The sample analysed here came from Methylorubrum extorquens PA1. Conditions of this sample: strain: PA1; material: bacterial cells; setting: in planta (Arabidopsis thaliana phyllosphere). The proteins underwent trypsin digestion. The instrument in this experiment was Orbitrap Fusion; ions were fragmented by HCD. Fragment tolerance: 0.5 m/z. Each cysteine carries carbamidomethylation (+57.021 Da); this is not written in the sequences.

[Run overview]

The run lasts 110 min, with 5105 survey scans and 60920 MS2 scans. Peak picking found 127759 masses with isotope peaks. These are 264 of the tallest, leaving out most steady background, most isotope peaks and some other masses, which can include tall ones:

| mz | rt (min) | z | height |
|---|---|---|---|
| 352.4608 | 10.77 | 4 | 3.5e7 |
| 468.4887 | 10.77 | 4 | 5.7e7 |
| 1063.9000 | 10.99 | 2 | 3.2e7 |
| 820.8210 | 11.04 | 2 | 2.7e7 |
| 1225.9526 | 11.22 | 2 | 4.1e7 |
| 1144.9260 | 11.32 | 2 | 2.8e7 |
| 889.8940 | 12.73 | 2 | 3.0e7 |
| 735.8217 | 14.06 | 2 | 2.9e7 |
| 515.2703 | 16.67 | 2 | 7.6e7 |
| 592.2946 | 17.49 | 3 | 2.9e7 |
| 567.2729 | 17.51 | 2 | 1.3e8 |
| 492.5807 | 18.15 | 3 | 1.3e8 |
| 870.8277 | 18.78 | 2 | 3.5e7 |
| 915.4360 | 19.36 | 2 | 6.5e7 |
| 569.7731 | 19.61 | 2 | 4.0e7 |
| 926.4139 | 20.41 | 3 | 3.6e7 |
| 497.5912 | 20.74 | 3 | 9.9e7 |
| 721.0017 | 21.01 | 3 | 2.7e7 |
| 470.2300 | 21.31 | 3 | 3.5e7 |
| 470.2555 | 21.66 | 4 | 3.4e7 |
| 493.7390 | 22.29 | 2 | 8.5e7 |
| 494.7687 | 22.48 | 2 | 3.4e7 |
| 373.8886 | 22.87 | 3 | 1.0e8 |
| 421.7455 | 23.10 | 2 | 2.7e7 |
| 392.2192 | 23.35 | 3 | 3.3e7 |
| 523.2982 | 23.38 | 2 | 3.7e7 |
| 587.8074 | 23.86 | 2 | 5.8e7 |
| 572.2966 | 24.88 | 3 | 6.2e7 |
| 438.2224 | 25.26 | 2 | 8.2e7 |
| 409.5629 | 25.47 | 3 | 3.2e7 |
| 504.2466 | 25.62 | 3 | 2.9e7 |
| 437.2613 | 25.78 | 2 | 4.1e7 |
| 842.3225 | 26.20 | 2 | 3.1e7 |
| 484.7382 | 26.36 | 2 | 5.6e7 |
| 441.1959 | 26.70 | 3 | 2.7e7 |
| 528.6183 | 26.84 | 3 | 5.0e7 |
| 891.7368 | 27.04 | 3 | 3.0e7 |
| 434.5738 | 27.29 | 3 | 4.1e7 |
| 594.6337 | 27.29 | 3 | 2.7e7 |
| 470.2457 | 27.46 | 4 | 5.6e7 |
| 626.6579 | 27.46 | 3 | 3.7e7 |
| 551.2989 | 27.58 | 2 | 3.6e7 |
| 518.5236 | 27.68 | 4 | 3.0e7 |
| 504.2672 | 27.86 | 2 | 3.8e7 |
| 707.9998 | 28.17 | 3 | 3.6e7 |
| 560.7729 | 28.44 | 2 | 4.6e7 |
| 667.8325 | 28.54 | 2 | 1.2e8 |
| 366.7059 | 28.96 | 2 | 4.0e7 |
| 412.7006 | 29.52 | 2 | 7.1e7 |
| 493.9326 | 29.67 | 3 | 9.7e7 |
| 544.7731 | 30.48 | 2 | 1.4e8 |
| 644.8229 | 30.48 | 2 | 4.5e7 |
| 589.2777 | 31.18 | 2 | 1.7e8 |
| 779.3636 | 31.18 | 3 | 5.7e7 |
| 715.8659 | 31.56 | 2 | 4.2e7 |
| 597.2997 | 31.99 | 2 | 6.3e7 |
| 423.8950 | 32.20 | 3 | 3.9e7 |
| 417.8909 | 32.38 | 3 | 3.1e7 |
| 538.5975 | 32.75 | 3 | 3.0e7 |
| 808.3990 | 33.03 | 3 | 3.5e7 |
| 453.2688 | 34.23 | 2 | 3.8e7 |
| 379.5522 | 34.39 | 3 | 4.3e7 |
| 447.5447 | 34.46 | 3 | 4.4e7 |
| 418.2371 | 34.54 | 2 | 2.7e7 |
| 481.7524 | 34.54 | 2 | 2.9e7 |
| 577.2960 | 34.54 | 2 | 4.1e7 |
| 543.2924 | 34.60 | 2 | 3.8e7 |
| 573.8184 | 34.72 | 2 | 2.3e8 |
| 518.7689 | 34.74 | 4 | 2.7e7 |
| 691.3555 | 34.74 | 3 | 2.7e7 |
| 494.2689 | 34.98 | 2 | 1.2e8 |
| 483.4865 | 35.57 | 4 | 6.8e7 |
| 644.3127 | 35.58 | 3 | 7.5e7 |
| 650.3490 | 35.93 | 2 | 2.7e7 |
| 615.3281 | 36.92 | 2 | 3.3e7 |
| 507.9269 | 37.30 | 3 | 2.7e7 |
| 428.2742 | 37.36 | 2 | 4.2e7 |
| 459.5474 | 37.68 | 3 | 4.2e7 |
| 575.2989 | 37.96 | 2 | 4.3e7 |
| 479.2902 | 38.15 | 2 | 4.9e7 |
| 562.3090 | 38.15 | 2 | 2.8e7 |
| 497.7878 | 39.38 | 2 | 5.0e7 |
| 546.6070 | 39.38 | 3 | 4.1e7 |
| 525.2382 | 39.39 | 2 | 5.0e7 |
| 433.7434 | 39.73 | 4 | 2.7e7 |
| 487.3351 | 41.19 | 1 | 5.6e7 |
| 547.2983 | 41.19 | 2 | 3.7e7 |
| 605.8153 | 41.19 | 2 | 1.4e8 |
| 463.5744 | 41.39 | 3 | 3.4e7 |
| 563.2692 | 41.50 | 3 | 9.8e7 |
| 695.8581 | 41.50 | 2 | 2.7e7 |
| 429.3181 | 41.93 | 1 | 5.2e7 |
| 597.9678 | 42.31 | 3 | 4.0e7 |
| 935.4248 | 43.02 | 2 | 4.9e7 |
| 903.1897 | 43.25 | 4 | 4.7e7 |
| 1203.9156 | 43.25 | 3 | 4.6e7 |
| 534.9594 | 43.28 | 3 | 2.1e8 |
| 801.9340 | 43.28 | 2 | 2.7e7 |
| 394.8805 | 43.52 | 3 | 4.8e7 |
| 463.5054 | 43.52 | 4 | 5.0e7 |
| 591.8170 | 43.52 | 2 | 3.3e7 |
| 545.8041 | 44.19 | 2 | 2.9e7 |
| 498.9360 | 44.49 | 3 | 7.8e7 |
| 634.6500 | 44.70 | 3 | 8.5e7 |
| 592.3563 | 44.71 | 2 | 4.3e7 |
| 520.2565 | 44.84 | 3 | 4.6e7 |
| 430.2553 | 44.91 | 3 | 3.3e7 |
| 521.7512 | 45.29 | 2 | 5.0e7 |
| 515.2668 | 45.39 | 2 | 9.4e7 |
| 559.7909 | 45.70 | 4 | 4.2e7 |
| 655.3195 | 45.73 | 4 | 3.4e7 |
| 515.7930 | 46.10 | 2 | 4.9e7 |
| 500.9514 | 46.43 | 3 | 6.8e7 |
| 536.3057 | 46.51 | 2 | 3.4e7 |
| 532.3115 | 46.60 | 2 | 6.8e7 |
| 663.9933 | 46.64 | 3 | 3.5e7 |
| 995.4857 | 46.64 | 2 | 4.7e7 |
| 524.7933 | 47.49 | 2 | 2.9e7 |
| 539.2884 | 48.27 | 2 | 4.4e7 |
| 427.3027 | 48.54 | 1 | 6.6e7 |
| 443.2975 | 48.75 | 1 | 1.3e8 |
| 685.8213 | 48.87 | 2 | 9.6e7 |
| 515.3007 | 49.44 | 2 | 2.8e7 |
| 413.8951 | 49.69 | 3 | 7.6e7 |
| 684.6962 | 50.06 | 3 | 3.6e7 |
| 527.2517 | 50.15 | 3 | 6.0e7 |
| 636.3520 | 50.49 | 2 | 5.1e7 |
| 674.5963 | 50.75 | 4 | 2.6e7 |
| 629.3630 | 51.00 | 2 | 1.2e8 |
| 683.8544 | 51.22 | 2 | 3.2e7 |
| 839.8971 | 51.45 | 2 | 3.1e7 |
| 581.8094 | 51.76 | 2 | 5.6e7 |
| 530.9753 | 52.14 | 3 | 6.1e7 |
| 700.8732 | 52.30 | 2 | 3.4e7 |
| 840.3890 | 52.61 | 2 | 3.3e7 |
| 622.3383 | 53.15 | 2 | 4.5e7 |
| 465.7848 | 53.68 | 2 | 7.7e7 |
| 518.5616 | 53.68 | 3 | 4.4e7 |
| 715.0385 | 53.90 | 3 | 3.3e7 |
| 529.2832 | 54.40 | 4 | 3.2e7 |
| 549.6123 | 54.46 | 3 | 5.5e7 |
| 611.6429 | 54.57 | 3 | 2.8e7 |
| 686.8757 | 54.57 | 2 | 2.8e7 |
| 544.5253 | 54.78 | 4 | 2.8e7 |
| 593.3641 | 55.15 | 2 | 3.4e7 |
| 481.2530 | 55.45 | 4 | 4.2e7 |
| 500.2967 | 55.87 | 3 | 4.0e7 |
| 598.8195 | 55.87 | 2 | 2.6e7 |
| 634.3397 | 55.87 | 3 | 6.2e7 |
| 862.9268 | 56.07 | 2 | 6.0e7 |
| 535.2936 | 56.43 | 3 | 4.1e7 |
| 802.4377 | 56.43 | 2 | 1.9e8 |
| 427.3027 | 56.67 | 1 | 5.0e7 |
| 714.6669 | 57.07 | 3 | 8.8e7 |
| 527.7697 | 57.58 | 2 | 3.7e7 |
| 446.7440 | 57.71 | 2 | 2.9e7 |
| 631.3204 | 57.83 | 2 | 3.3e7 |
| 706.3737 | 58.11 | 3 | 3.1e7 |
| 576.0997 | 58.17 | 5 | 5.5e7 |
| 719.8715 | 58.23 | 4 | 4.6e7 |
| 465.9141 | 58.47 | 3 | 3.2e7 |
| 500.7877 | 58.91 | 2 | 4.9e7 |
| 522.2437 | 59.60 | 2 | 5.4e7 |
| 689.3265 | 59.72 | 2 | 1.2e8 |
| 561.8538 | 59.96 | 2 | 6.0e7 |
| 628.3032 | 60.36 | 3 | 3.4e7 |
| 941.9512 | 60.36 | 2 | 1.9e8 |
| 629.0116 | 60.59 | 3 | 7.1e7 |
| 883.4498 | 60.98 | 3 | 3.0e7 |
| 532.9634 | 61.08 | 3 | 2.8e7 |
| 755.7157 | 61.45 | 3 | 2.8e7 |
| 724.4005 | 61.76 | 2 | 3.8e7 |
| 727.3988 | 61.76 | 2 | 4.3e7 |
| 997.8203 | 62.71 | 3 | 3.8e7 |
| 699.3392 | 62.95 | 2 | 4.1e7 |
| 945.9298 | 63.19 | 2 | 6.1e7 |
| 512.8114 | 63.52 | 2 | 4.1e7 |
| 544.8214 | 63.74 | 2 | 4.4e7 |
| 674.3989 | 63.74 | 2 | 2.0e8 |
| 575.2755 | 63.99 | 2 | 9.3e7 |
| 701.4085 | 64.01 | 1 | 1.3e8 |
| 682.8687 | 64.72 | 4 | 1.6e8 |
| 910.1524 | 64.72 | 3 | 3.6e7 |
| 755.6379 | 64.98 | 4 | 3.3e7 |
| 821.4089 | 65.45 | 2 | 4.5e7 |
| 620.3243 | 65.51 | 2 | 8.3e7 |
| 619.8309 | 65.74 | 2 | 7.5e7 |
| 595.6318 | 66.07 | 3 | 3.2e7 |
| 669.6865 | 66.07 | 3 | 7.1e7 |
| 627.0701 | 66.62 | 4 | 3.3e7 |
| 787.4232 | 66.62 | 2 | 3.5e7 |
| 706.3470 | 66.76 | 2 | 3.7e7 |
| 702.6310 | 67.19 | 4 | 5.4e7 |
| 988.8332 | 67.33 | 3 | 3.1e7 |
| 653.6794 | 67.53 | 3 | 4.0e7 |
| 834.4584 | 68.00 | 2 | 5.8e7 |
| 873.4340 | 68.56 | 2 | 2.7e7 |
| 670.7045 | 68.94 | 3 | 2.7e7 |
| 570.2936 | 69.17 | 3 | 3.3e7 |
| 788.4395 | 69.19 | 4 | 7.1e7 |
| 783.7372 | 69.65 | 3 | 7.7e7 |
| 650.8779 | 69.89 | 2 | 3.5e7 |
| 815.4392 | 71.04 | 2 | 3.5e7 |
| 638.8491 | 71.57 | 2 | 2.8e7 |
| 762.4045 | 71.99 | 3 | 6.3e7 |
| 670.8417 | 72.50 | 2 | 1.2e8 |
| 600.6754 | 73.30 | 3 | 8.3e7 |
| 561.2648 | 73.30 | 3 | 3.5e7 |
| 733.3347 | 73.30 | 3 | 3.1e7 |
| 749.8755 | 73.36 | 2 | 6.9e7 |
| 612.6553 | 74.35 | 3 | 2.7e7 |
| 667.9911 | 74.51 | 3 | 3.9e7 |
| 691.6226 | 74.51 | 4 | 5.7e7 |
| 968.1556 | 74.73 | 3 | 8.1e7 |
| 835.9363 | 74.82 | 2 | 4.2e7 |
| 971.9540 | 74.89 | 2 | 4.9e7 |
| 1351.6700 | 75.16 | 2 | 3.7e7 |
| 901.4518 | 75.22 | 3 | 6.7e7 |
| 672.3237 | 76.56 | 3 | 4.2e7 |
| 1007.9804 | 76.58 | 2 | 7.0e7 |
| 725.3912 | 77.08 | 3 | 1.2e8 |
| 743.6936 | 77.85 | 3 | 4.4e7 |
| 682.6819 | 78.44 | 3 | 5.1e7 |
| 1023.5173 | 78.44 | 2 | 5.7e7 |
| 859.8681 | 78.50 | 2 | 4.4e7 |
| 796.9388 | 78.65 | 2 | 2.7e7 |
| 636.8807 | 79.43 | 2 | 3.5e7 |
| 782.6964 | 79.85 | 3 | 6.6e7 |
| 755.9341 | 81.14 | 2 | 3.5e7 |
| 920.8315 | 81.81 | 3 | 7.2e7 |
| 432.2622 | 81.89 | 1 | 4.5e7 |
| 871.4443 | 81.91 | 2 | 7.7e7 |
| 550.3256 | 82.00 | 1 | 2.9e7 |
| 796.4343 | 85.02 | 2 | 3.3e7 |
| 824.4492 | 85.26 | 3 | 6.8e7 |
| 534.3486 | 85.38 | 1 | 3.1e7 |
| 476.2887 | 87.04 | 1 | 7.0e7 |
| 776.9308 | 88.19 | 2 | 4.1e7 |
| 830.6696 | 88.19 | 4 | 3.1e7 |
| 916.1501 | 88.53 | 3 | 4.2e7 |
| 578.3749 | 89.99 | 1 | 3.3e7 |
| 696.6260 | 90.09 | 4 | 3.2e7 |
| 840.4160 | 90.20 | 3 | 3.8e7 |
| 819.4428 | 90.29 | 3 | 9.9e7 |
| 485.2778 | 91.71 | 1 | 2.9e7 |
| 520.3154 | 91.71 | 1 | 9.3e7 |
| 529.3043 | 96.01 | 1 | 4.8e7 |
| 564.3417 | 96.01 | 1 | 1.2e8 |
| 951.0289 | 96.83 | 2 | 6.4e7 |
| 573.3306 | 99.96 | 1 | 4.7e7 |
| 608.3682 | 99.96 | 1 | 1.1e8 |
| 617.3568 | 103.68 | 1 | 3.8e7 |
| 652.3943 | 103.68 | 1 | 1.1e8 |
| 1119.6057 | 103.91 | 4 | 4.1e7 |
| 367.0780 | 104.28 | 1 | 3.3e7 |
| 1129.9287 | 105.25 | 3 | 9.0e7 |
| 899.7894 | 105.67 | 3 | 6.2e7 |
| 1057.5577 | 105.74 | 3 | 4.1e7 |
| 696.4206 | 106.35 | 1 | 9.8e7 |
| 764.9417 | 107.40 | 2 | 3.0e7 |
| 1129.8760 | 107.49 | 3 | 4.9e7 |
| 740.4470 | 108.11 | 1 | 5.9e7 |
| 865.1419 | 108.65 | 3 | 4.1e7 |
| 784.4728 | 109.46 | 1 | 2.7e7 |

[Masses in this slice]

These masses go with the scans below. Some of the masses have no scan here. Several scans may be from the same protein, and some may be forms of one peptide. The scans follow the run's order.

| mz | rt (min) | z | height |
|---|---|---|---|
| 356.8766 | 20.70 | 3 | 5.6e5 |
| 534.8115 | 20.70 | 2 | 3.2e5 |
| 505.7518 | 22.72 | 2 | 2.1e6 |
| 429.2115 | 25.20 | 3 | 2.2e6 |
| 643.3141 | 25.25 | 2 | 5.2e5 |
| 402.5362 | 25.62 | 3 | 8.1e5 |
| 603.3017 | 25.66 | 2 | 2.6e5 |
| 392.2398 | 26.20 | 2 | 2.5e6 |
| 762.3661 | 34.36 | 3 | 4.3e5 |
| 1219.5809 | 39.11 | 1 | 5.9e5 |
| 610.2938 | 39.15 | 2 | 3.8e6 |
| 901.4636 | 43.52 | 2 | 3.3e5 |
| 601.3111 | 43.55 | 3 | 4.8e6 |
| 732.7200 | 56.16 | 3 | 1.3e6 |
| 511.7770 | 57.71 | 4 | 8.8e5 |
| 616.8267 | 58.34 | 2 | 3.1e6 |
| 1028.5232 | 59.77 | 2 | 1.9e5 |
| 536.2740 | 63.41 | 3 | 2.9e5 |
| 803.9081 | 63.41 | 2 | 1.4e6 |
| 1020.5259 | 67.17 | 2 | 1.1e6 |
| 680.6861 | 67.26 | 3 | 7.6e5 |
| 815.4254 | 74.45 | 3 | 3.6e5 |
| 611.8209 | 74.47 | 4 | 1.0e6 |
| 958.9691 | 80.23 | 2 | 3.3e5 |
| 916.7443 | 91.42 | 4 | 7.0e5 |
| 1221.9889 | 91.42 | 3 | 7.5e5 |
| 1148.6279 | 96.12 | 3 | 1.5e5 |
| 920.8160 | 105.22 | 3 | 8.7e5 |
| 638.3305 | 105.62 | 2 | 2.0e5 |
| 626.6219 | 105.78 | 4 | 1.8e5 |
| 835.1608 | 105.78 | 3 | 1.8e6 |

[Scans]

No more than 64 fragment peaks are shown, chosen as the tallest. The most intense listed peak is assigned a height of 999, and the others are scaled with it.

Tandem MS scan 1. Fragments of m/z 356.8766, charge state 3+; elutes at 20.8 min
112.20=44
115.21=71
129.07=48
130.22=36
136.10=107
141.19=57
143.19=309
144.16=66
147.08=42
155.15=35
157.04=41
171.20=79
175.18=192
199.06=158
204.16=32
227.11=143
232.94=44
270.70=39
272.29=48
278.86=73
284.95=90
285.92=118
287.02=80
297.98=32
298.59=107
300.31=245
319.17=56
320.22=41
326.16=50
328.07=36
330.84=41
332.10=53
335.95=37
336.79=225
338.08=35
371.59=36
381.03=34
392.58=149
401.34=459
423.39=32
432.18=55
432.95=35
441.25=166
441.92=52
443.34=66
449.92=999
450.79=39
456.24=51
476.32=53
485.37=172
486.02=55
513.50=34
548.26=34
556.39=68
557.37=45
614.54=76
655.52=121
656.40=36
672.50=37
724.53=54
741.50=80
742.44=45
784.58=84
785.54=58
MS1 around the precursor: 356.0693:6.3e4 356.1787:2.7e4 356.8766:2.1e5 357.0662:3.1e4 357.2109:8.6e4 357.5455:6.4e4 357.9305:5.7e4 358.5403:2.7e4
Fragment annotation: [(143.19, "a2"), (171.20, "b2"), (175.18, "y1"), (199.06, "b4^2"), (300.31, "y7^3"), (336.79, "y5^2"), (401.34, "y6^2"), (441.25, "y7-NH3^2 or y7-H2O^2"), (449.92, "y7^2"), (485.37, "y8^2"), (672.50, "y5")]
Match: VAPEVIRER
Match confidence: 0.99
Source protein: Protein HflK (BK022_00535, A0A1S1PE74, Methylorubrum extorquens)

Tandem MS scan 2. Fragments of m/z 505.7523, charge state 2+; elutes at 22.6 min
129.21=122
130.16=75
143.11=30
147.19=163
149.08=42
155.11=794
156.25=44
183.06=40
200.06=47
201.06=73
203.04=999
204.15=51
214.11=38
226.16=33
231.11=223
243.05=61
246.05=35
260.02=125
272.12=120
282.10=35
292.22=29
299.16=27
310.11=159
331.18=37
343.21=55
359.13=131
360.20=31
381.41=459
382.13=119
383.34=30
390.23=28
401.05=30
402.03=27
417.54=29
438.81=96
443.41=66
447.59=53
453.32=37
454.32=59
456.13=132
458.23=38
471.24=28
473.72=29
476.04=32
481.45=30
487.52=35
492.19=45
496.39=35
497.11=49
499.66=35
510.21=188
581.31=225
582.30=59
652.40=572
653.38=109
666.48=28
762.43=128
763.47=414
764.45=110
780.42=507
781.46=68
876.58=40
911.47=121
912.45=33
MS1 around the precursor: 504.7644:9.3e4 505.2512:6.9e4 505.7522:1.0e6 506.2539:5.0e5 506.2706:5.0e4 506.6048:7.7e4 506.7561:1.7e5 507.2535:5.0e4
Fragment annotation: [(129.21, "y1-H2O"), (147.19, "y1"), (203.04, "a2"), (231.11, "b2"), (292.22, "y2-H2O"), (310.11, "y2"), (331.18, "a3"), (359.13, "b3"), (360.20, "b3 13C"), (381.41, "y3"), (456.13, "y8^2"), (492.19, "y4-H2O"), (510.21, "y4"), (581.31, "y5"), (582.30, "y5 13C"), (652.40, "y6"), (653.38, "y6 13C"), (762.43, "y7-H2O"), (780.42, "y7"), (781.46, "y7 13C"), (911.47, "y8"), (912.45, "y8 13C")]
Match: VMQAAEAYK
Match confidence: 0.99
Source protein: Protein HflK (BK022_00535, A0A1S1PE74, Methylorubrum extorquens)

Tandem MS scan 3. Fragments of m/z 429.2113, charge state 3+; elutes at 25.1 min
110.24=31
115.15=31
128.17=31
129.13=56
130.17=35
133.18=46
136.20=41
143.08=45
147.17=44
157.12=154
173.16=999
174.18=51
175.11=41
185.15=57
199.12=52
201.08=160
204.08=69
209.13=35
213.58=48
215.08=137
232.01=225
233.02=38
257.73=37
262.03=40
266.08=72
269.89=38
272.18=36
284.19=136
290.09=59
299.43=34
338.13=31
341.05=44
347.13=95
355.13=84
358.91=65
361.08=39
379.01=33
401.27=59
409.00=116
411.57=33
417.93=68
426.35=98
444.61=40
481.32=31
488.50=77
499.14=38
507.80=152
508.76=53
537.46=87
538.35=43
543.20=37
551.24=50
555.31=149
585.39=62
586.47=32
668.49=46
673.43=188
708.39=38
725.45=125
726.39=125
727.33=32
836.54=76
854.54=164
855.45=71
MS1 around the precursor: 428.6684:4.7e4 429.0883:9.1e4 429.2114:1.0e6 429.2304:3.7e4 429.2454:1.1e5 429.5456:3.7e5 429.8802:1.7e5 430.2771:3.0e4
Fragment annotation: [(110.24, "Imm-H"), (147.17, "y1"), (173.16, "a2"), (201.08, "b2"), (272.18, "b3"), (284.19, "y2"), (355.13, "y3"), (426.35, "y4"), (507.80, "y9^2"), (555.31, "y5"), (668.49, "y6"), (725.45, "y7"), (854.54, "y8"), (855.45, "y8 13C")]
Match: SLACEGIEAAHK
Match confidence: 0.99
Source protein: Universal stress protein (BK022_10360, A0A1S1P5Z4, Methylorubrum extorquens)

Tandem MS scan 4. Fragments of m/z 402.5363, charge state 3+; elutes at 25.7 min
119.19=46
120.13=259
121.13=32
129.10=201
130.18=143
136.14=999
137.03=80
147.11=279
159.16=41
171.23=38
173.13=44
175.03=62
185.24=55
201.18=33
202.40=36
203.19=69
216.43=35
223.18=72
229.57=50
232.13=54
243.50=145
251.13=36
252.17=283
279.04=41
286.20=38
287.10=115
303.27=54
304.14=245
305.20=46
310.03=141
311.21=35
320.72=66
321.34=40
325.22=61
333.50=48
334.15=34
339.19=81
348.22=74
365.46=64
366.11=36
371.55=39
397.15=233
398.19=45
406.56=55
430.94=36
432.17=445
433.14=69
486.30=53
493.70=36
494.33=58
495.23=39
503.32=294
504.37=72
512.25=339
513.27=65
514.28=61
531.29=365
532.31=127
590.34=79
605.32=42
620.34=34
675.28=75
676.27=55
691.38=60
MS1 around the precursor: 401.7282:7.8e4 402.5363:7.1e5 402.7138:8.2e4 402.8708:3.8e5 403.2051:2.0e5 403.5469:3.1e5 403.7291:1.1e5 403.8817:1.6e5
Fragment annotation: [(120.13, "Imm-F"), (129.10, "y1-H2O"), (136.14, "Imm-Y"), (147.11, "y1"), (287.10, "b2-NH3"), (304.14, "b2"), (310.03, "y2"), (397.15, "y3"), (398.19, "y3 13C"), (432.17, "b3"), (433.14, "b3 13C"), (503.32, "a4"), (512.25, "y4"), (531.29, "b4"), (532.31, "b4 13C"), (675.28, "y5")]
Match: FRQVYDSYK
Match confidence: 0.99
Source protein: Protein HflK (BK022_00535, A0A1S1PE74, Methylorubrum extorquens)

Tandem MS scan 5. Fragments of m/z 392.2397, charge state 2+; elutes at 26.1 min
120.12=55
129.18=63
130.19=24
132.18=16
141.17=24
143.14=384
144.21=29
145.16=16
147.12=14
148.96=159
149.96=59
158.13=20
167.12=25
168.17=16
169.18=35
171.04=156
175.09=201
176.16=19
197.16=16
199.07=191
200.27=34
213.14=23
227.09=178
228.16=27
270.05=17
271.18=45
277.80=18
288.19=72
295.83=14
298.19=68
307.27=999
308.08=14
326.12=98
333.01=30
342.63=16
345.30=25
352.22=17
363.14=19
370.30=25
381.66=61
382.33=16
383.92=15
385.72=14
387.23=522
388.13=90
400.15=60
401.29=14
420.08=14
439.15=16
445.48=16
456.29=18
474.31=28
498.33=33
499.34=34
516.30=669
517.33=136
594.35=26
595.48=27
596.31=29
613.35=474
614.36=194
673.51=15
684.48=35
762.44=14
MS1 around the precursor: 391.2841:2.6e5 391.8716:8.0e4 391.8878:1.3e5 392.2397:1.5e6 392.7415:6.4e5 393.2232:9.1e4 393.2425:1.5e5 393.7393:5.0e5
Compared with scan 1, the neutral mass is about 285.14 Da lighter. Recurring here: scan 1's b2 and y1. Moved by the same mass, divided by the ion's charge: that scan's y5 to 387.23 (y3 here), y7^2 to 307.27 (y5^2 here).
Fragment annotation: [(143.14, "a2"), (158.13, "y1-NH3"), (171.04, "b2"), (175.09, "y1"), (271.18, "y2-NH3"), (288.19, "y2"), (307.27, "y5^2"), (370.30, "y3-NH3"), (387.23, "y3"), (388.13, "y3 13C"), (498.33, "y4-H2O"), (499.34, "y4-NH3"), (516.30, "y4"), (517.33, "y4 13C"), (596.31, "y5-NH3"), (613.35, "y5"), (614.36, "y5 13C"), (684.48, "y6")]
Match: VAPEVIR
Match confidence: 0.99
Source protein: Protein HflK (BK022_00535, A0A1S1PE74, Methylorubrum extorquens)

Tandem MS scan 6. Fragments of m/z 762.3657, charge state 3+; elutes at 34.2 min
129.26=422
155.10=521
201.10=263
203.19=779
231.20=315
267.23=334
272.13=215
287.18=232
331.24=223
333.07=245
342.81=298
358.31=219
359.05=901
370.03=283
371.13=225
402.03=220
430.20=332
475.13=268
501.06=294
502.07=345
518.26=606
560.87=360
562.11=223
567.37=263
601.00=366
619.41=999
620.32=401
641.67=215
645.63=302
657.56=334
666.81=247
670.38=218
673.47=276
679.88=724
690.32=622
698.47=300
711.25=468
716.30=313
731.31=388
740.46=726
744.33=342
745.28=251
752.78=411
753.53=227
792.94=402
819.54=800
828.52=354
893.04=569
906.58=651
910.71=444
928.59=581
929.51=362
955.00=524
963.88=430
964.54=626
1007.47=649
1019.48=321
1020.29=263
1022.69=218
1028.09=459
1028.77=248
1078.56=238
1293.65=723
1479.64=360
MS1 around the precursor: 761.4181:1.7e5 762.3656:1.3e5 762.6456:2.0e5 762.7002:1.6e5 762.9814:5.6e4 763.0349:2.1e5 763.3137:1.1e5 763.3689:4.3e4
Fragment annotation: [(203.19, "a2"), (231.20, "b2"), (331.24, "a3"), (333.07, "y3"), (359.05, "b3"), (430.20, "b4"), (518.26, "y5"), (619.41, "y6"), (620.32, "y6 13C"), (673.47, "y7-NH3 or a7"), (690.32, "y7 or b13^2"), (711.25, "y14^2"), (792.94, "y15^2"), (819.54, "y8"), (828.52, "y16^2"), (893.04, "y17^2"), (906.58, "y9"), (928.59, "y18^2"), (963.88, "y19^2"), (1007.47, "y10"), (1028.09, "y20^2"), (1078.56, "y11"), (1293.65, "y13")]
Match: VMQAAEAYKSQATSEATGQASR
Match confidence: 0.99
Source protein: Protein HflK (BK022_00535, A0A1S1PE74, Methylorubrum extorquens)

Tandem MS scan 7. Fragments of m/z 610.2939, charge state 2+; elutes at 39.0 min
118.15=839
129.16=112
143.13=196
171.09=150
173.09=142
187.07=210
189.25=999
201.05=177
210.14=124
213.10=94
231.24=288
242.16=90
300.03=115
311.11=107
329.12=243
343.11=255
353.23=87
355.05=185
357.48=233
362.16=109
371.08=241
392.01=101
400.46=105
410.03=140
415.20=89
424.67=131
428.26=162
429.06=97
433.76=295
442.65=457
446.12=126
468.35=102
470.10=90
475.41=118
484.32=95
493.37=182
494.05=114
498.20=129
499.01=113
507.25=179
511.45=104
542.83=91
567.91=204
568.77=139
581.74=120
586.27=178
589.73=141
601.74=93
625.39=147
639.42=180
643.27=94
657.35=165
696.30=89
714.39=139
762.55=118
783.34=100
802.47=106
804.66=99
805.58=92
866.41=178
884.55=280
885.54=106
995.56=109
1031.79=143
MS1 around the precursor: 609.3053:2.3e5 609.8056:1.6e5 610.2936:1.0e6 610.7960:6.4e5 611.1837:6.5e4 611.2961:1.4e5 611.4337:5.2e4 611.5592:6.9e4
Fragment annotation: [(118.15, "y1"), (143.13, "a2"), (171.09, "b2"), (189.25, "y2"), (242.16, "b3"), (353.23, "b4-H2O"), (371.08, "b4"), (442.65, "b5"), (586.27, "b7"), (639.42, "b8-H2O"), (657.35, "b8"), (696.30, "b9-H2O"), (714.39, "b9"), (783.34, "b10-H2O"), (884.55, "b11-H2O"), (885.54, "b11-H2O 13C")]
Match: LGAEAGSAGSTEAV
Match confidence: 0.99
Source protein: Accessory factor UbiK family protein (BK022_25400, A0A1S1P0E7, Methylorubrum extorquens)

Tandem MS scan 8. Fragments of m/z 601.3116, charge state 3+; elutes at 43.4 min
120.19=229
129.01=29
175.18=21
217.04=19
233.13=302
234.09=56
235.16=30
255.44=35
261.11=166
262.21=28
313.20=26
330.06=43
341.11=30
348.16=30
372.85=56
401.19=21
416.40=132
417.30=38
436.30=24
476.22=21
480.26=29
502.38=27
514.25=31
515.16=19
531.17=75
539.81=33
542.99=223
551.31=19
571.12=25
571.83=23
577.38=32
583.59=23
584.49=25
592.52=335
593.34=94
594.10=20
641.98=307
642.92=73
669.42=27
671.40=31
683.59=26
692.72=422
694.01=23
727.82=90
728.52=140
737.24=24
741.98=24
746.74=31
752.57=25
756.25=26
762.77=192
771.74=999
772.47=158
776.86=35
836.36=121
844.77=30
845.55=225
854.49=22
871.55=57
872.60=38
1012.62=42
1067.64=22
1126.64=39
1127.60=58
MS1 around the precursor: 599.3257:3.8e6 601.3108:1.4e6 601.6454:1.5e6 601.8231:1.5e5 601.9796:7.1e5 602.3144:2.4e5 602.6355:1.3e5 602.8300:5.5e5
Fragment annotation: [(120.19, "Imm-F"), (175.18, "y1"), (233.13, "a2"), (261.11, "b2"), (348.16, "b3"), (401.19, "b4-H2O"), (416.40, "y4"), (417.30, "y4 13C"), (436.30, "y9^2"), (502.38, "b5-H2O"), (531.17, "y5"), (542.99, "y11^2"), (592.52, "y12^2"), (641.98, "y13^2"), (692.72, "y14^2"), (694.01, "b14^2"), (727.82, "y15^2"), (762.77, "y16-H2O^2 or y16-NH3^2"), (771.74, "y16^2"), (836.36, "y17-H2O^2 or y17-NH3^2"), (871.55, "y9"), (872.60, "y9 13C")]
Match: LFSATVVGRPGADDGSPR
Match confidence: 0.99
Source protein: Universal stress protein (BK022_10360, A0A1S1P5Z4, Methylorubrum extorquens)

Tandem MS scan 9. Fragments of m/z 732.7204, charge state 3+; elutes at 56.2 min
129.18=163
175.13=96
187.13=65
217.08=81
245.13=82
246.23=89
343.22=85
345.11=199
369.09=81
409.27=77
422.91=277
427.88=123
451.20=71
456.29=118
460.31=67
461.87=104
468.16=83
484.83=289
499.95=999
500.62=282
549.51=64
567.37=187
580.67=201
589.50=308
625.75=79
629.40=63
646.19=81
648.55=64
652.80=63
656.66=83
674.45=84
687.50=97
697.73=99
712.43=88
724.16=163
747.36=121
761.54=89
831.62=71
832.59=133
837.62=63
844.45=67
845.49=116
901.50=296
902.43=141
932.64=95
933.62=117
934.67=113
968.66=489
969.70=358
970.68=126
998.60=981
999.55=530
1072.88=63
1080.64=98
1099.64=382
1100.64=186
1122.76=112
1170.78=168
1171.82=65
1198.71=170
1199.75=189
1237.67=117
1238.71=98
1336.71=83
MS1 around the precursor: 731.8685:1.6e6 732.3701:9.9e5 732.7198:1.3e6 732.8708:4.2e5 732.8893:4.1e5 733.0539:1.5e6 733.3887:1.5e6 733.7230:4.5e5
Fragment annotation: [(175.13, "y1"), (246.23, "y2"), (345.11, "y3"), (422.91, "y8^2"), (427.88, "b8^2"), (456.29, "b9^2"), (460.31, "y4"), (484.83, "b10^2"), (499.95, "y10^2"), (567.37, "b5"), (589.50, "y5"), (648.55, "b13^2"), (747.36, "y7"), (837.62, "b8-NH3"), (844.45, "y8"), (901.50, "y9"), (902.43, "y9 13C"), (968.66, "b10"), (969.70, "b10 13C"), (998.60, "y10"), (999.55, "y10 13C"), (1099.64, "b11"), (1100.64, "b11 13C"), (1198.71, "b12")]
Match: RVLVVSAEGGMVPGPSAEDVAR
Match confidence: 0.99
Source protein: Universal stress protein (BK022_10360, A0A1S1P5Z4, Methylorubrum extorquens)

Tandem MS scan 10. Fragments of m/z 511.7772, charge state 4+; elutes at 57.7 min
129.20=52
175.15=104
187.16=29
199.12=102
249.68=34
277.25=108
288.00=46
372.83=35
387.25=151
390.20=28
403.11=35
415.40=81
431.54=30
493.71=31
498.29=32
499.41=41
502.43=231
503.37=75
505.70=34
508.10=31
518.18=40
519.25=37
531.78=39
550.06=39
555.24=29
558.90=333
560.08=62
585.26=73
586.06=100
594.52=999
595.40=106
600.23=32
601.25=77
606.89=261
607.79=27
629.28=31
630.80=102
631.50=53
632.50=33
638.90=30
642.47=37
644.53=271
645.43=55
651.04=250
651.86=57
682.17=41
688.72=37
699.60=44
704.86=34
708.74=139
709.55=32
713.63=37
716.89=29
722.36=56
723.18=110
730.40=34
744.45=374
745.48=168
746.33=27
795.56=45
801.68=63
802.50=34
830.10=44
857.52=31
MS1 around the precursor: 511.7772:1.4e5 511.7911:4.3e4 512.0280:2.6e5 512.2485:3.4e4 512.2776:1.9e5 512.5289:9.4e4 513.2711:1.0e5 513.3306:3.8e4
Fragment annotation: [(175.15, "y1"), (199.12, "a2"), (387.25, "y3"), (498.29, "b4"), (502.43, "y4"), (503.37, "y4 13C"), (558.90, "y9^2"), (594.52, "y10^2"), (606.89, "y15^3"), (629.28, "b5"), (644.53, "y16^3"), (651.04, "y11^2"), (708.74, "y12^2"), (730.40, "y6"), (744.45, "b6"), (745.48, "b6 13C"), (857.52, "b7")]
Match: LIRDMDIATREEVDVLR
Match confidence: 0.99
Source protein: Accessory factor UbiK family protein (BK022_25400, A0A1S1P0E7, Methylorubrum extorquens)

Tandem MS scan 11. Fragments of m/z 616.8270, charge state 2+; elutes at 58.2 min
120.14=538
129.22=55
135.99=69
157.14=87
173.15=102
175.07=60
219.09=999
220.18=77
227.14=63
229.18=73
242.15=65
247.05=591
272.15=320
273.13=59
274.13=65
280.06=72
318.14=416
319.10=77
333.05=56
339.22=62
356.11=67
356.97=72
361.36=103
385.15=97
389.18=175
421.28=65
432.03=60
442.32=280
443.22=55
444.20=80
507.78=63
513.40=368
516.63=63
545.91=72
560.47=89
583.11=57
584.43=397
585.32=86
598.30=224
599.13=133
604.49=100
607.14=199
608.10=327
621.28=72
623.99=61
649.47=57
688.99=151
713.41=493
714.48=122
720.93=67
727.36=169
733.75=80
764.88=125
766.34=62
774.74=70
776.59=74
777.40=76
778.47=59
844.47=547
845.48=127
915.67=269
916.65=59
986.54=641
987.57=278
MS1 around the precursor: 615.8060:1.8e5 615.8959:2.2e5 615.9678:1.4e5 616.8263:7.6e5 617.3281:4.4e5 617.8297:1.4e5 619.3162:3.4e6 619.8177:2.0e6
Fragment annotation: [(157.14, "y1-H2O"), (175.07, "y1"), (219.09, "a2"), (229.18, "b2-H2O"), (247.05, "b2"), (272.15, "y2"), (318.14, "b3"), (385.15, "y3"), (389.18, "b4"), (442.32, "y4"), (443.22, "y4 13C"), (513.40, "y5"), (584.43, "y6"), (585.32, "y6 13C"), (608.10, "p-H2O^2"), (649.47, "b6"), (713.41, "y7"), (714.48, "y7 13C"), (844.47, "y8"), (845.48, "y8 13C"), (915.67, "y9"), (916.65, "y9 13C"), (986.54, "y10"), (987.57, "y10 13C")]
Match: FVAAMEAAGLPR
Match confidence: 0.99
Source protein: Universal stress protein (BK022_10360, A0A1S1P5Z4, Methylorubrum extorquens)

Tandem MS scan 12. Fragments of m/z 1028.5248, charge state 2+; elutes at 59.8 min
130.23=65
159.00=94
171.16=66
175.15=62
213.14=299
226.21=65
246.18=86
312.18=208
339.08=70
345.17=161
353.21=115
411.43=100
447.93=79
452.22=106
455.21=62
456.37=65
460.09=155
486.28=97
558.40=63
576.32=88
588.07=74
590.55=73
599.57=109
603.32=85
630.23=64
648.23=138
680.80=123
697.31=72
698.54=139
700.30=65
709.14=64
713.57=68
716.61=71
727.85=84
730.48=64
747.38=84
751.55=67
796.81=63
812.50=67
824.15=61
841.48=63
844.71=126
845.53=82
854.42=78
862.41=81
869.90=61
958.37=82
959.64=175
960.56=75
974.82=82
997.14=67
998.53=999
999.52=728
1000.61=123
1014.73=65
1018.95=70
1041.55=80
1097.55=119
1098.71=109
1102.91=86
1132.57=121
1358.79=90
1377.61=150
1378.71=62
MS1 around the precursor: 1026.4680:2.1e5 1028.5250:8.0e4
Relative to scan 9, this peptide measures about 140.10 Da lighter. Shared peaks include scan 9's y1, y2, y3, y4, y7 and y10. Shifted by that mass: scan 9's b11 to 959.64 (b10 here).
Fragment annotation: [(175.15, "y1"), (213.14, "b2"), (246.18, "y2"), (312.18, "b3"), (345.17, "y3"), (411.43, "b4"), (460.09, "y4"), (698.54, "b7"), (730.48, "y7-NH3"), (747.38, "y7"), (812.50, "b9"), (959.64, "b10"), (960.56, "b10 13C"), (998.53, "y10"), (999.52, "y10 13C"), (1097.55, "y11"), (1358.79, "y14")]
Match: VLVVSAEGGM[Oxidation]VPGPSAEDVAR
Match confidence: 0.99
Source protein: Universal stress protein (BK022_10360, A0A1S1P5Z4, Methylorubrum extorquens)

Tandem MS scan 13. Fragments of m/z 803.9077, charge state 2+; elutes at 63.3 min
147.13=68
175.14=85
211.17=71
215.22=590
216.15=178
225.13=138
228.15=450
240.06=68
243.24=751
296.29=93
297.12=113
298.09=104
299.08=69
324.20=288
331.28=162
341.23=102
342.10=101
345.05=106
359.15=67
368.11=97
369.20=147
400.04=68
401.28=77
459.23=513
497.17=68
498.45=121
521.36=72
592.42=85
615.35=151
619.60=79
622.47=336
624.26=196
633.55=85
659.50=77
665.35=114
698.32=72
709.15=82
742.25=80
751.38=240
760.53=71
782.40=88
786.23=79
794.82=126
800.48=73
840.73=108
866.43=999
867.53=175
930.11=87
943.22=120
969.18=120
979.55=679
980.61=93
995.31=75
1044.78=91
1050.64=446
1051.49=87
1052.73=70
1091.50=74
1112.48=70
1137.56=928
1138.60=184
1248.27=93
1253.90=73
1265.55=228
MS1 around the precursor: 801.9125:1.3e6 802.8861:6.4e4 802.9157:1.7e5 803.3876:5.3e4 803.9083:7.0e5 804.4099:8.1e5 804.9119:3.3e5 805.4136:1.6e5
Fragment annotation: [(175.14, "y1"), (215.22, "a2"), (225.13, "b2-H2O"), (243.24, "b2"), (324.20, "b3-H2O"), (331.28, "y3"), (459.23, "y5"), (622.47, "y6"), (633.55, "y12^2"), (751.38, "y7"), (794.82, "p-H2O^2"), (866.43, "y8"), (867.53, "y8 13C"), (979.55, "y9"), (980.61, "y9 13C"), (1050.64, "y10"), (1051.49, "y10 13C"), (1137.56, "y11"), (1138.60, "y11 13C"), (1265.55, "y12")]
Match: EIVQSALDEYGAGVR
Match confidence: 0.99
Source protein: Protein HflK (BK022_00535, A0A1S1PE74, Methylorubrum extorquens)

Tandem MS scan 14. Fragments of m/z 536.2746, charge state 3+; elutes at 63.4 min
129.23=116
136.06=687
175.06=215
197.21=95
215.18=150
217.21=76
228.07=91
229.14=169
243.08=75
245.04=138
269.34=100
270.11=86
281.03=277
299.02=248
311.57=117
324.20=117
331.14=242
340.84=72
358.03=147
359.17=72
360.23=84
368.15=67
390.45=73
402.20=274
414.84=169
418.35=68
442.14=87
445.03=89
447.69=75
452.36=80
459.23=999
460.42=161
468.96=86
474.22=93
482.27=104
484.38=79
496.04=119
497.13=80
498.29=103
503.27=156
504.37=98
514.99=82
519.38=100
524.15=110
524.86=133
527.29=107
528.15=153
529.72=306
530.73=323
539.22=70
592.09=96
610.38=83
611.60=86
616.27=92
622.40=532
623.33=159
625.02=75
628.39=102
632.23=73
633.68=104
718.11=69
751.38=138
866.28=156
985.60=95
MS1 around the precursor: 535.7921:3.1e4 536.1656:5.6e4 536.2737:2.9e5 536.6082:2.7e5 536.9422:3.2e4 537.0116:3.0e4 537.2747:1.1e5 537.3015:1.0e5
Same neutral mass as scan 13, in a different charge state and at about the same time. Recurring here: that scan's b2, y1, y3, y5, y6, y7 and y8.
Fragment annotation: [(136.06, "Imm-Y"), (175.06, "y1"), (215.18, "a2"), (243.08, "b2"), (324.20, "b3-H2O"), (331.14, "y3"), (402.20, "y4"), (459.23, "y5"), (460.42, "y5 13C"), (484.38, "b9-H2O^2"), (539.22, "b5-H2O"), (622.40, "y6"), (623.33, "y6 13C"), (628.39, "b6"), (751.38, "y7"), (866.28, "y8")]
Match: EIVQSALDEYGAGVR
Match confidence: 0.99
Source protein: Protein HflK (BK022_00535, A0A1S1PE74, Methylorubrum extorquens)

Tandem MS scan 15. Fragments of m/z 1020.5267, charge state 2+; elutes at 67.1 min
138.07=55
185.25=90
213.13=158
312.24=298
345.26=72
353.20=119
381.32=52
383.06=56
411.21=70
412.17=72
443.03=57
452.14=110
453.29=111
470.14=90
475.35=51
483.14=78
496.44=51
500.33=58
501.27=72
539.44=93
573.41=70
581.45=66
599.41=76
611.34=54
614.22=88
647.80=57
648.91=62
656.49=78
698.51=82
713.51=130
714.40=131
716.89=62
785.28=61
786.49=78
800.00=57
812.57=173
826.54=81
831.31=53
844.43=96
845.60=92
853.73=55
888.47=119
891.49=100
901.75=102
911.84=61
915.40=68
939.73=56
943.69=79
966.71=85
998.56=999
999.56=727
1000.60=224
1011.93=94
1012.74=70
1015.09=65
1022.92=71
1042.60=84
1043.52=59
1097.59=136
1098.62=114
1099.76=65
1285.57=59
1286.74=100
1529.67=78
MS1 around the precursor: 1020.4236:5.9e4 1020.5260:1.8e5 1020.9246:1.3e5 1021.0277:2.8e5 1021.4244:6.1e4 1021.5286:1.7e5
Against scan 12, this peptide measures about 16.00 Da lighter. The peaks in common include scan 12's b2, b3, b4, b7, b9, y3, y10 and y11. Shifted by that mass: that scan's b10 to 943.69.
Fragment annotation: [(185.25, "a2"), (213.13, "b2"), (312.24, "b3"), (345.26, "y3"), (411.21, "b4"), (698.51, "b7"), (812.57, "b9"), (844.43, "y8"), (943.69, "b10"), (998.56, "y10"), (999.56, "y10 13C"), (1042.60, "b11"), (1043.52, "b11 13C"), (1097.59, "y11"), (1098.62, "y11 13C"), (1285.57, "y13")]
Match: VLVVSAEGGMVPGPSAEDVAR
Match confidence: 0.99
Source protein: Universal stress protein (BK022_10360, A0A1S1P5Z4, Methylorubrum extorquens)

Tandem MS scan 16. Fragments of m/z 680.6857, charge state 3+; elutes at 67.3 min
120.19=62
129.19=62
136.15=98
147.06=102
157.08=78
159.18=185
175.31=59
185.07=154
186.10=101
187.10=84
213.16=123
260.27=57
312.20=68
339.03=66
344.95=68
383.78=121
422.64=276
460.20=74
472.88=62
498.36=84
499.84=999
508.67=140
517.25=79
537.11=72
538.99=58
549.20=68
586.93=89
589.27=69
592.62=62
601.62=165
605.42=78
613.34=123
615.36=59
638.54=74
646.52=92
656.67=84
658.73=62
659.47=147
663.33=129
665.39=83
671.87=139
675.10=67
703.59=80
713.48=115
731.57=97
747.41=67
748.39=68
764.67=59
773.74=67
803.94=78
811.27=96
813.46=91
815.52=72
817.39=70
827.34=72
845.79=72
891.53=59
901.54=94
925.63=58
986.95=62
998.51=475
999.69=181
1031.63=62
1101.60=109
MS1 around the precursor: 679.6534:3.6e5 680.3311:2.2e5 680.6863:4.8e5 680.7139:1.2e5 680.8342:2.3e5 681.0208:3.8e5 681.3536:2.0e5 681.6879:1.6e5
Same neutral mass as scan 15, at another charge and at about the same time. Shared peaks include that scan's b2, b3 and y10.
Fragment annotation: [(157.08, "y1-H2O"), (175.31, "y1"), (185.07, "a2"), (213.16, "b2"), (312.20, "b3"), (422.64, "y8^2"), (460.20, "y4"), (498.36, "b5"), (499.84, "y10^2"), (549.20, "y11^2"), (589.27, "y5"), (638.54, "b14-H2O^2"), (671.87, "y14^2"), (747.41, "y7"), (815.52, "y17^2"), (827.34, "y8-NH3"), (901.54, "y9"), (998.51, "y10"), (999.69, "y10 13C")]
Match: VLVVSAEGGMVPGPSAEDVAR
Match confidence: 0.99
Source protein: Universal stress protein (BK022_10360, A0A1S1P5Z4, Methylorubrum extorquens)

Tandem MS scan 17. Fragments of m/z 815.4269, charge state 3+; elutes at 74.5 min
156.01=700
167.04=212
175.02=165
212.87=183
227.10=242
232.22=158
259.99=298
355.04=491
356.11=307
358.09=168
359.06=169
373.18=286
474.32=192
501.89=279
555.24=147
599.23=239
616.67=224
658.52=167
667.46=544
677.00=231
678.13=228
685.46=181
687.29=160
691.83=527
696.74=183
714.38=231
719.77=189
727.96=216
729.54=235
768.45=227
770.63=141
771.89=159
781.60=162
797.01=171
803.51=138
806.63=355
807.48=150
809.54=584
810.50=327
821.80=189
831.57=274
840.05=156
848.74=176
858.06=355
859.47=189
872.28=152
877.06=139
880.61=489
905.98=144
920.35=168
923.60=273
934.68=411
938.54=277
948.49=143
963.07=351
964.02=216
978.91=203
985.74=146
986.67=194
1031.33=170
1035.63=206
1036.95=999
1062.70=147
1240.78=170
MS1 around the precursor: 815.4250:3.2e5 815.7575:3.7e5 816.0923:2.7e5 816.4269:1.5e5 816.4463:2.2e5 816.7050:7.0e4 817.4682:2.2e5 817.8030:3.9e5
Fragment annotation: [(156.01, "y1"), (227.10, "y2"), (232.22, "a2"), (259.99, "b2"), (358.09, "y3"), (373.18, "b3"), (667.46, "y6"), (685.46, "b13^2"), (691.83, "y20^3"), (714.38, "b7-NH3"), (806.63, "y15^2"), (809.54, "p-H2O^3"), (840.05, "b16^2"), (880.61, "b17-H2O^2"), (905.98, "y17^2"), (934.68, "y18^2"), (938.54, "y9"), (963.07, "y19^2"), (1036.95, "y20^2")]
Match: QMIFGGPTSHILSHATVPVLMAH
Match confidence: 0.99
Source protein: Universal stress protein (BK022_10360, A0A1S1P5Z4, Methylorubrum extorquens)

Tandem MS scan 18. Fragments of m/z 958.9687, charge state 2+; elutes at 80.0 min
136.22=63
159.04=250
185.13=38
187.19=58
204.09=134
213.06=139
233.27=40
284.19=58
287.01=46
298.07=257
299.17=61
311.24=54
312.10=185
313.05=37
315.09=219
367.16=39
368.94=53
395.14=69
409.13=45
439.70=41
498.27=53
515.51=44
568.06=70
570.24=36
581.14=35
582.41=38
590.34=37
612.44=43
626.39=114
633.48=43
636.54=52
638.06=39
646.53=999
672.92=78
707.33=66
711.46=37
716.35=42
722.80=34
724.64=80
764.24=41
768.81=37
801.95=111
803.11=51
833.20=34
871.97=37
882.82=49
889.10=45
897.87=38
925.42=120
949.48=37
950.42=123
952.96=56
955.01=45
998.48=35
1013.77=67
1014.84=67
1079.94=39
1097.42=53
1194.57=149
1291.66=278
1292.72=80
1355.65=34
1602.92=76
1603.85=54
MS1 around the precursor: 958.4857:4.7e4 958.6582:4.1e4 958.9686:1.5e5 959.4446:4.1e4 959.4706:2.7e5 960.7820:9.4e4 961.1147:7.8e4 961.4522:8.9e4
Fragment annotation: [(298.07, "b2-NH3"), (315.09, "b2"), (395.14, "b3-NH3"), (409.13, "y3"), (626.39, "b5"), (646.53, "y12^2"), (707.33, "y6"), (801.95, "y15^2"), (925.42, "y8"), (1194.57, "y11"), (1291.66, "y12"), (1292.72, "y12 13C"), (1602.92, "y15"), (1603.85, "y15 13C")]
Match: WQPDVPPGDAFLGQYAR
Match confidence: 0.90
Source protein: Universal stress protein (BK022_10360, A0A1S1P5Z4, Methylorubrum extorquens)

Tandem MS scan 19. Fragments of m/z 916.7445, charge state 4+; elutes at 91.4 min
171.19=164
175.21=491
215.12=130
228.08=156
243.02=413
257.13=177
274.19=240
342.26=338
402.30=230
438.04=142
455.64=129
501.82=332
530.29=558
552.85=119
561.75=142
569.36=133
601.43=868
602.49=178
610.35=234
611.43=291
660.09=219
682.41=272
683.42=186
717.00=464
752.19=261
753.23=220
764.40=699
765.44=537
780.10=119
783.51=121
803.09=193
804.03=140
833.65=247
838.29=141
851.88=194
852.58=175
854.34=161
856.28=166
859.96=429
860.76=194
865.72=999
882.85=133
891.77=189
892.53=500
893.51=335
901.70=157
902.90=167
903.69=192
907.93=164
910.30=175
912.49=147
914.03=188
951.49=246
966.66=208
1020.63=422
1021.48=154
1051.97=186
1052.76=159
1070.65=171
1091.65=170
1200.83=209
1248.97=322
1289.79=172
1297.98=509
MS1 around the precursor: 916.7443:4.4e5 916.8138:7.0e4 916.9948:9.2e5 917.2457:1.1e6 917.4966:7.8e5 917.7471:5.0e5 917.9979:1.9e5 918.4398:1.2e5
Fragment annotation: [(175.21, "y1"), (215.12, "a2"), (274.19, "y2"), (342.26, "b3"), (402.30, "y3"), (530.29, "y4"), (569.36, "b5"), (601.43, "y5"), (602.49, "y5 13C"), (682.41, "b6"), (764.40, "y6"), (783.51, "b7"), (852.58, "b8-H2O"), (865.72, "y23^3"), (892.53, "y7"), (893.51, "y7 13C"), (912.49, "p-H2O^4"), (1020.63, "y8"), (1021.48, "y8 13C"), (1070.65, "b10"), (1091.65, "y9"), (1200.83, "y21^2"), (1248.97, "y22^2"), (1297.98, "y23^2")]
Match: IEVVQLTSVTPPPEVRPAFIDVNAAQQYAQQVR
Match confidence: 0.99
Source protein: Protein HflK (BK022_00535, A0A1S1PE74, Methylorubrum extorquens)

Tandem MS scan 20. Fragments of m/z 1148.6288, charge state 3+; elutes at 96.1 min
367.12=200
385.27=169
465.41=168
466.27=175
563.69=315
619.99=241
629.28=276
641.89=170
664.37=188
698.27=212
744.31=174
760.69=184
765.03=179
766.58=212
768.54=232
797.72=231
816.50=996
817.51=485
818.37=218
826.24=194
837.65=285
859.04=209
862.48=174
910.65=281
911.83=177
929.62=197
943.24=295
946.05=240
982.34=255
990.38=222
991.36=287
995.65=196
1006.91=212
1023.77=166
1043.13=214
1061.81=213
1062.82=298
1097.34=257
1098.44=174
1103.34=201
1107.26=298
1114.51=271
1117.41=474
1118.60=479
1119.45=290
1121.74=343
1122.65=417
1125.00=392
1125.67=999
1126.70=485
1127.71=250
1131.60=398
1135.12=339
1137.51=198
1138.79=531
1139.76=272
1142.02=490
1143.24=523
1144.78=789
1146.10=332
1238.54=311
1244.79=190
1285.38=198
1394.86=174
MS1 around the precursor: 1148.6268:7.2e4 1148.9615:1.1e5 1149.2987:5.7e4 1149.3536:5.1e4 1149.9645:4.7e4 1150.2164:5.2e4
Fragment annotation: [(465.41, "y8^2"), (619.99, "y11^2"), (816.50, "y7"), (817.51, "y7 13C"), (826.24, "y16^2"), (910.65, "b9"), (911.83, "b9 13C"), (929.62, "y8"), (990.38, "b21^2"), (1023.77, "b10"), (1121.74, "b11-NH3"), (1125.67, "y10"), (1126.70, "y10 13C"), (1138.79, "b11"), (1139.76, "b11 13C"), (1394.86, "y13")]
Match: VLGSVNKVIIDQN[Deamidated]GGVAGANAAGVLPVLPLMENGR
Match confidence: 0.65
Runners-up: VLGSVNKVIIDQNGGVAGAN[Deamidated]AAGVLPVLPLMENGR (prob. 0.15); another sequence or form (prob. 0.20)
The doubt is over which residue is modified.
Source protein: Protein HflK (BK022_00535, A0A1S1PE74, Methylorubrum extorquens), if the peptide is right

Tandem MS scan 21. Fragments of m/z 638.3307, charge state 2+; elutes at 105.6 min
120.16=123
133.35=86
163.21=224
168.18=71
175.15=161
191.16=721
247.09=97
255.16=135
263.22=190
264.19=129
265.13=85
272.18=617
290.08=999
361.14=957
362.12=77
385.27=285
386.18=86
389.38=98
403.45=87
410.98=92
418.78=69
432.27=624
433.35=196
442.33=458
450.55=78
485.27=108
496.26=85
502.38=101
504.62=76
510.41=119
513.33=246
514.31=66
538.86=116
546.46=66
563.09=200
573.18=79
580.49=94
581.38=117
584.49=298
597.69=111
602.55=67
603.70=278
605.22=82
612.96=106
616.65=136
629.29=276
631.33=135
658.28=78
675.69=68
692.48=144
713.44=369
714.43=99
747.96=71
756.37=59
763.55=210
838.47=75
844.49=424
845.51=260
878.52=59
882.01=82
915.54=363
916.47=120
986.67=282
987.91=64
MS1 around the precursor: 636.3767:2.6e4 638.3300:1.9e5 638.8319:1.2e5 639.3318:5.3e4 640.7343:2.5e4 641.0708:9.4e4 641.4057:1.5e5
Relative to scan 11, this peptide measures about 43.01 Da heavier. The peaks in common include that scan's y3, y4, y5, y6, y7, y8, y9 and y10. Moved by the same mass: that scan's b2 to 290.08, b3 to 361.14, b4 to 432.27, b6 to 692.48.
Fragment annotation: [(120.16, "Imm-F"), (163.21, "a1"), (175.15, "y1"), (191.16, "b1"), (255.16, "y2-NH3"), (272.18, "y2"), (290.08, "b2"), (361.14, "b3"), (362.12, "b3 13C"), (385.27, "y3"), (386.18, "y3 13C"), (432.27, "b4"), (433.35, "b4 13C"), (442.33, "y4"), (513.33, "y5"), (514.31, "y5 13C"), (584.49, "y6"), (629.29, "p-H2O^2"), (692.48, "b6"), (713.44, "y7"), (714.43, "y7 13C"), (844.49, "y8"), (845.51, "y8 13C"), (915.54, "y9"), (916.47, "y9 13C"), (986.67, "y10")]
Match: [Carbamyl]-FVAAMEAAGLPR
Match confidence: 0.90
Source protein: Universal stress protein (BK022_10360, A0A1S1P5Z4, Methylorubrum extorquens)

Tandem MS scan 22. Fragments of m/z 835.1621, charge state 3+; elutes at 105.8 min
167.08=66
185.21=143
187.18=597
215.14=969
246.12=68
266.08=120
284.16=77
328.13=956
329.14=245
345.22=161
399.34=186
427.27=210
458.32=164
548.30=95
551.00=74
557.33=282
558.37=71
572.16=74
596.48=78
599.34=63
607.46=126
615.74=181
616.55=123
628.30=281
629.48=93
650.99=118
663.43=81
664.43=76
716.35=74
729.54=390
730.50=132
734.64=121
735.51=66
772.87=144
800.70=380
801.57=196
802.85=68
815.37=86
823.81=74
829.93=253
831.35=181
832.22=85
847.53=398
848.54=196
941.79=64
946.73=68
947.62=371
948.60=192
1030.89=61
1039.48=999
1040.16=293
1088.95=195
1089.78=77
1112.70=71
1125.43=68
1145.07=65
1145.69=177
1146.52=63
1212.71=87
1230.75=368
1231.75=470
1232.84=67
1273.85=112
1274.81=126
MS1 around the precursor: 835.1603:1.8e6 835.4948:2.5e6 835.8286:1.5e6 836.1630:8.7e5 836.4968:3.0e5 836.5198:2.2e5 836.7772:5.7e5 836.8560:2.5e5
Fragment annotation: [(187.18, "a2"), (215.14, "b2"), (246.12, "y2"), (328.13, "b3"), (345.22, "y3"), (399.34, "a4"), (427.27, "b4"), (458.32, "y4"), (557.33, "y5"), (558.37, "y5 13C"), (615.74, "y12^2"), (628.30, "y6"), (629.48, "y6 13C"), (663.43, "y13-H2O^2"), (729.54, "y7 or b14^2"), (800.70, "y8"), (801.57, "y8 13C"), (947.62, "y9"), (948.60, "y9 13C"), (1039.48, "y20^2"), (1088.95, "y21^2"), (1145.07, "y22^2"), (1212.71, "y12-H2O"), (1230.75, "y12"), (1273.85, "b12")]
Match: TLLVPVTLHDALPSVFATAVLVAR
Match confidence: 0.99
Source protein: Universal stress protein (BK022_10360, A0A1S1P5Z4, Methylorubrum extorquens)

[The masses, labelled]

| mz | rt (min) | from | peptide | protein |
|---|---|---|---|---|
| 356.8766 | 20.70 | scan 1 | VAPEVIRER | Protein HflK (A0A1S1PE74) |
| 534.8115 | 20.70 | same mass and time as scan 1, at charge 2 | VAPEVIRER | Protein HflK (A0A1S1PE74) |
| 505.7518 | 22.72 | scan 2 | VMQAAEAYK | Protein HflK (A0A1S1PE74) |
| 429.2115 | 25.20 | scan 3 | SLACEGIEAAHK | Universal stress protein (A0A1S1P5Z4) |
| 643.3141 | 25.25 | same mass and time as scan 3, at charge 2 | SLACEGIEAAHK | Universal stress protein (A0A1S1P5Z4) |
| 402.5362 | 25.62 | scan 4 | FRQVYDSYK | Protein HflK (A0A1S1PE74) |
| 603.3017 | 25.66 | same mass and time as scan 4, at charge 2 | FRQVYDSYK | Protein HflK (A0A1S1PE74) |
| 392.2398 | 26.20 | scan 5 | VAPEVIR | Protein HflK (A0A1S1PE74) |
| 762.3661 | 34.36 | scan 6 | VMQAAEAYKSQATSEATGQASR | Protein HflK (A0A1S1PE74) |
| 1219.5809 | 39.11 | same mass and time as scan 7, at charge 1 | LGAEAGSAGSTEAV | Accessory factor UbiK family protein (A0A1S1P0E7) |
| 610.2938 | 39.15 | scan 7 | LGAEAGSAGSTEAV | Accessory factor UbiK family protein (A0A1S1P0E7) |
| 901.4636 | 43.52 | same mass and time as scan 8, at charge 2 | LFSATVVGRPGADDGSPR | Universal stress protein (A0A1S1P5Z4) |
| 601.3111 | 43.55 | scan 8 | LFSATVVGRPGADDGSPR | Universal stress protein (A0A1S1P5Z4) |
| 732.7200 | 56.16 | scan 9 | RVLVVSAEGGMVPGPSAEDVAR | Universal stress protein (A0A1S1P5Z4) |
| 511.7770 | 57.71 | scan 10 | LIRDMDIATREEVDVLR | Accessory factor UbiK family protein (A0A1S1P0E7) |
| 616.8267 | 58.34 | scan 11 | FVAAMEAAGLPR | Universal stress protein (A0A1S1P5Z4) |
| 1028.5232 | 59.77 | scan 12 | VLVVSAEGGM[Oxidation]VPGPSAEDVAR | Universal stress protein (A0A1S1P5Z4) |
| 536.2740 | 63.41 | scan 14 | EIVQSALDEYGAGVR | Protein HflK (A0A1S1PE74) |
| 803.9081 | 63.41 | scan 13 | EIVQSALDEYGAGVR | Protein HflK (A0A1S1PE74) |
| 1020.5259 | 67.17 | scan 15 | VLVVSAEGGMVPGPSAEDVAR | Universal stress protein (A0A1S1P5Z4) |
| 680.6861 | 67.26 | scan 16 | VLVVSAEGGMVPGPSAEDVAR | Universal stress protein (A0A1S1P5Z4) |
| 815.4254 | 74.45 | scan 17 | QMIFGGPTSHILSHATVPVLMAH | Universal stress protein (A0A1S1P5Z4) |
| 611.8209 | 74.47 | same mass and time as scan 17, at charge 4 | QMIFGGPTSHILSHATVPVLMAH | Universal stress protein (A0A1S1P5Z4) |
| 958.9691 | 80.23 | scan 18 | WQPDVPPGDAFLGQYAR | Universal stress protein (A0A1S1P5Z4) |
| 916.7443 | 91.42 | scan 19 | IEVVQLTSVTPPPEVRPAFIDVNAAQQYAQQVR | Protein HflK (A0A1S1PE74) |
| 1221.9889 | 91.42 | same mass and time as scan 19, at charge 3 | IEVVQLTSVTPPPEVRPAFIDVNAAQQYAQQVR | Protein HflK (A0A1S1PE74) |
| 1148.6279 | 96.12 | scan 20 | VLGSVNKVIIDQN[Deamidated]GGVAGANAAGVLPVLPLMENGR (uncertain) | Protein HflK (A0A1S1PE74), if the peptide is right |
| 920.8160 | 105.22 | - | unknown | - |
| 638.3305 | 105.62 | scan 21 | [Carbamyl]-FVAAMEAAGLPR | Universal stress protein (A0A1S1P5Z4) |
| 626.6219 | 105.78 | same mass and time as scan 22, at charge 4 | TLLVPVTLHDALPSVFATAVLVAR | Universal stress protein (A0A1S1P5Z4) |
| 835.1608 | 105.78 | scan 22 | TLLVPVTLHDALPSVFATAVLVAR | Universal stress protein (A0A1S1P5Z4) |

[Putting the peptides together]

- Scans 1, 2, 4, 5, 6, 13, 14 and 19: 7 peptides of Protein HflK (BK022_00535, A0A1S1PE74, Methylorubrum extorquens). These scans cover residues 223-270 and 291-330 of its 382 residues. Scan 20 may belong here too.
- Scans 3, 8, 9, 11, 12, 15, 16, 17, 18, 21 and 22: 8 peptides of Universal stress protein (BK022_10360, A0A1S1P5Z4, Methylorubrum extorquens). These scans cover residues 3-26, 73-84, 105-139, 195-228 and 265-287 of its 287 residues.
- Scans 7 and 10: 2 peptides of Accessory factor UbiK family protein (BK022_25400, A0A1S1P0E7, Methylorubrum extorquens). These scans cover residues 40-56 and 80-93 of its 93 residues.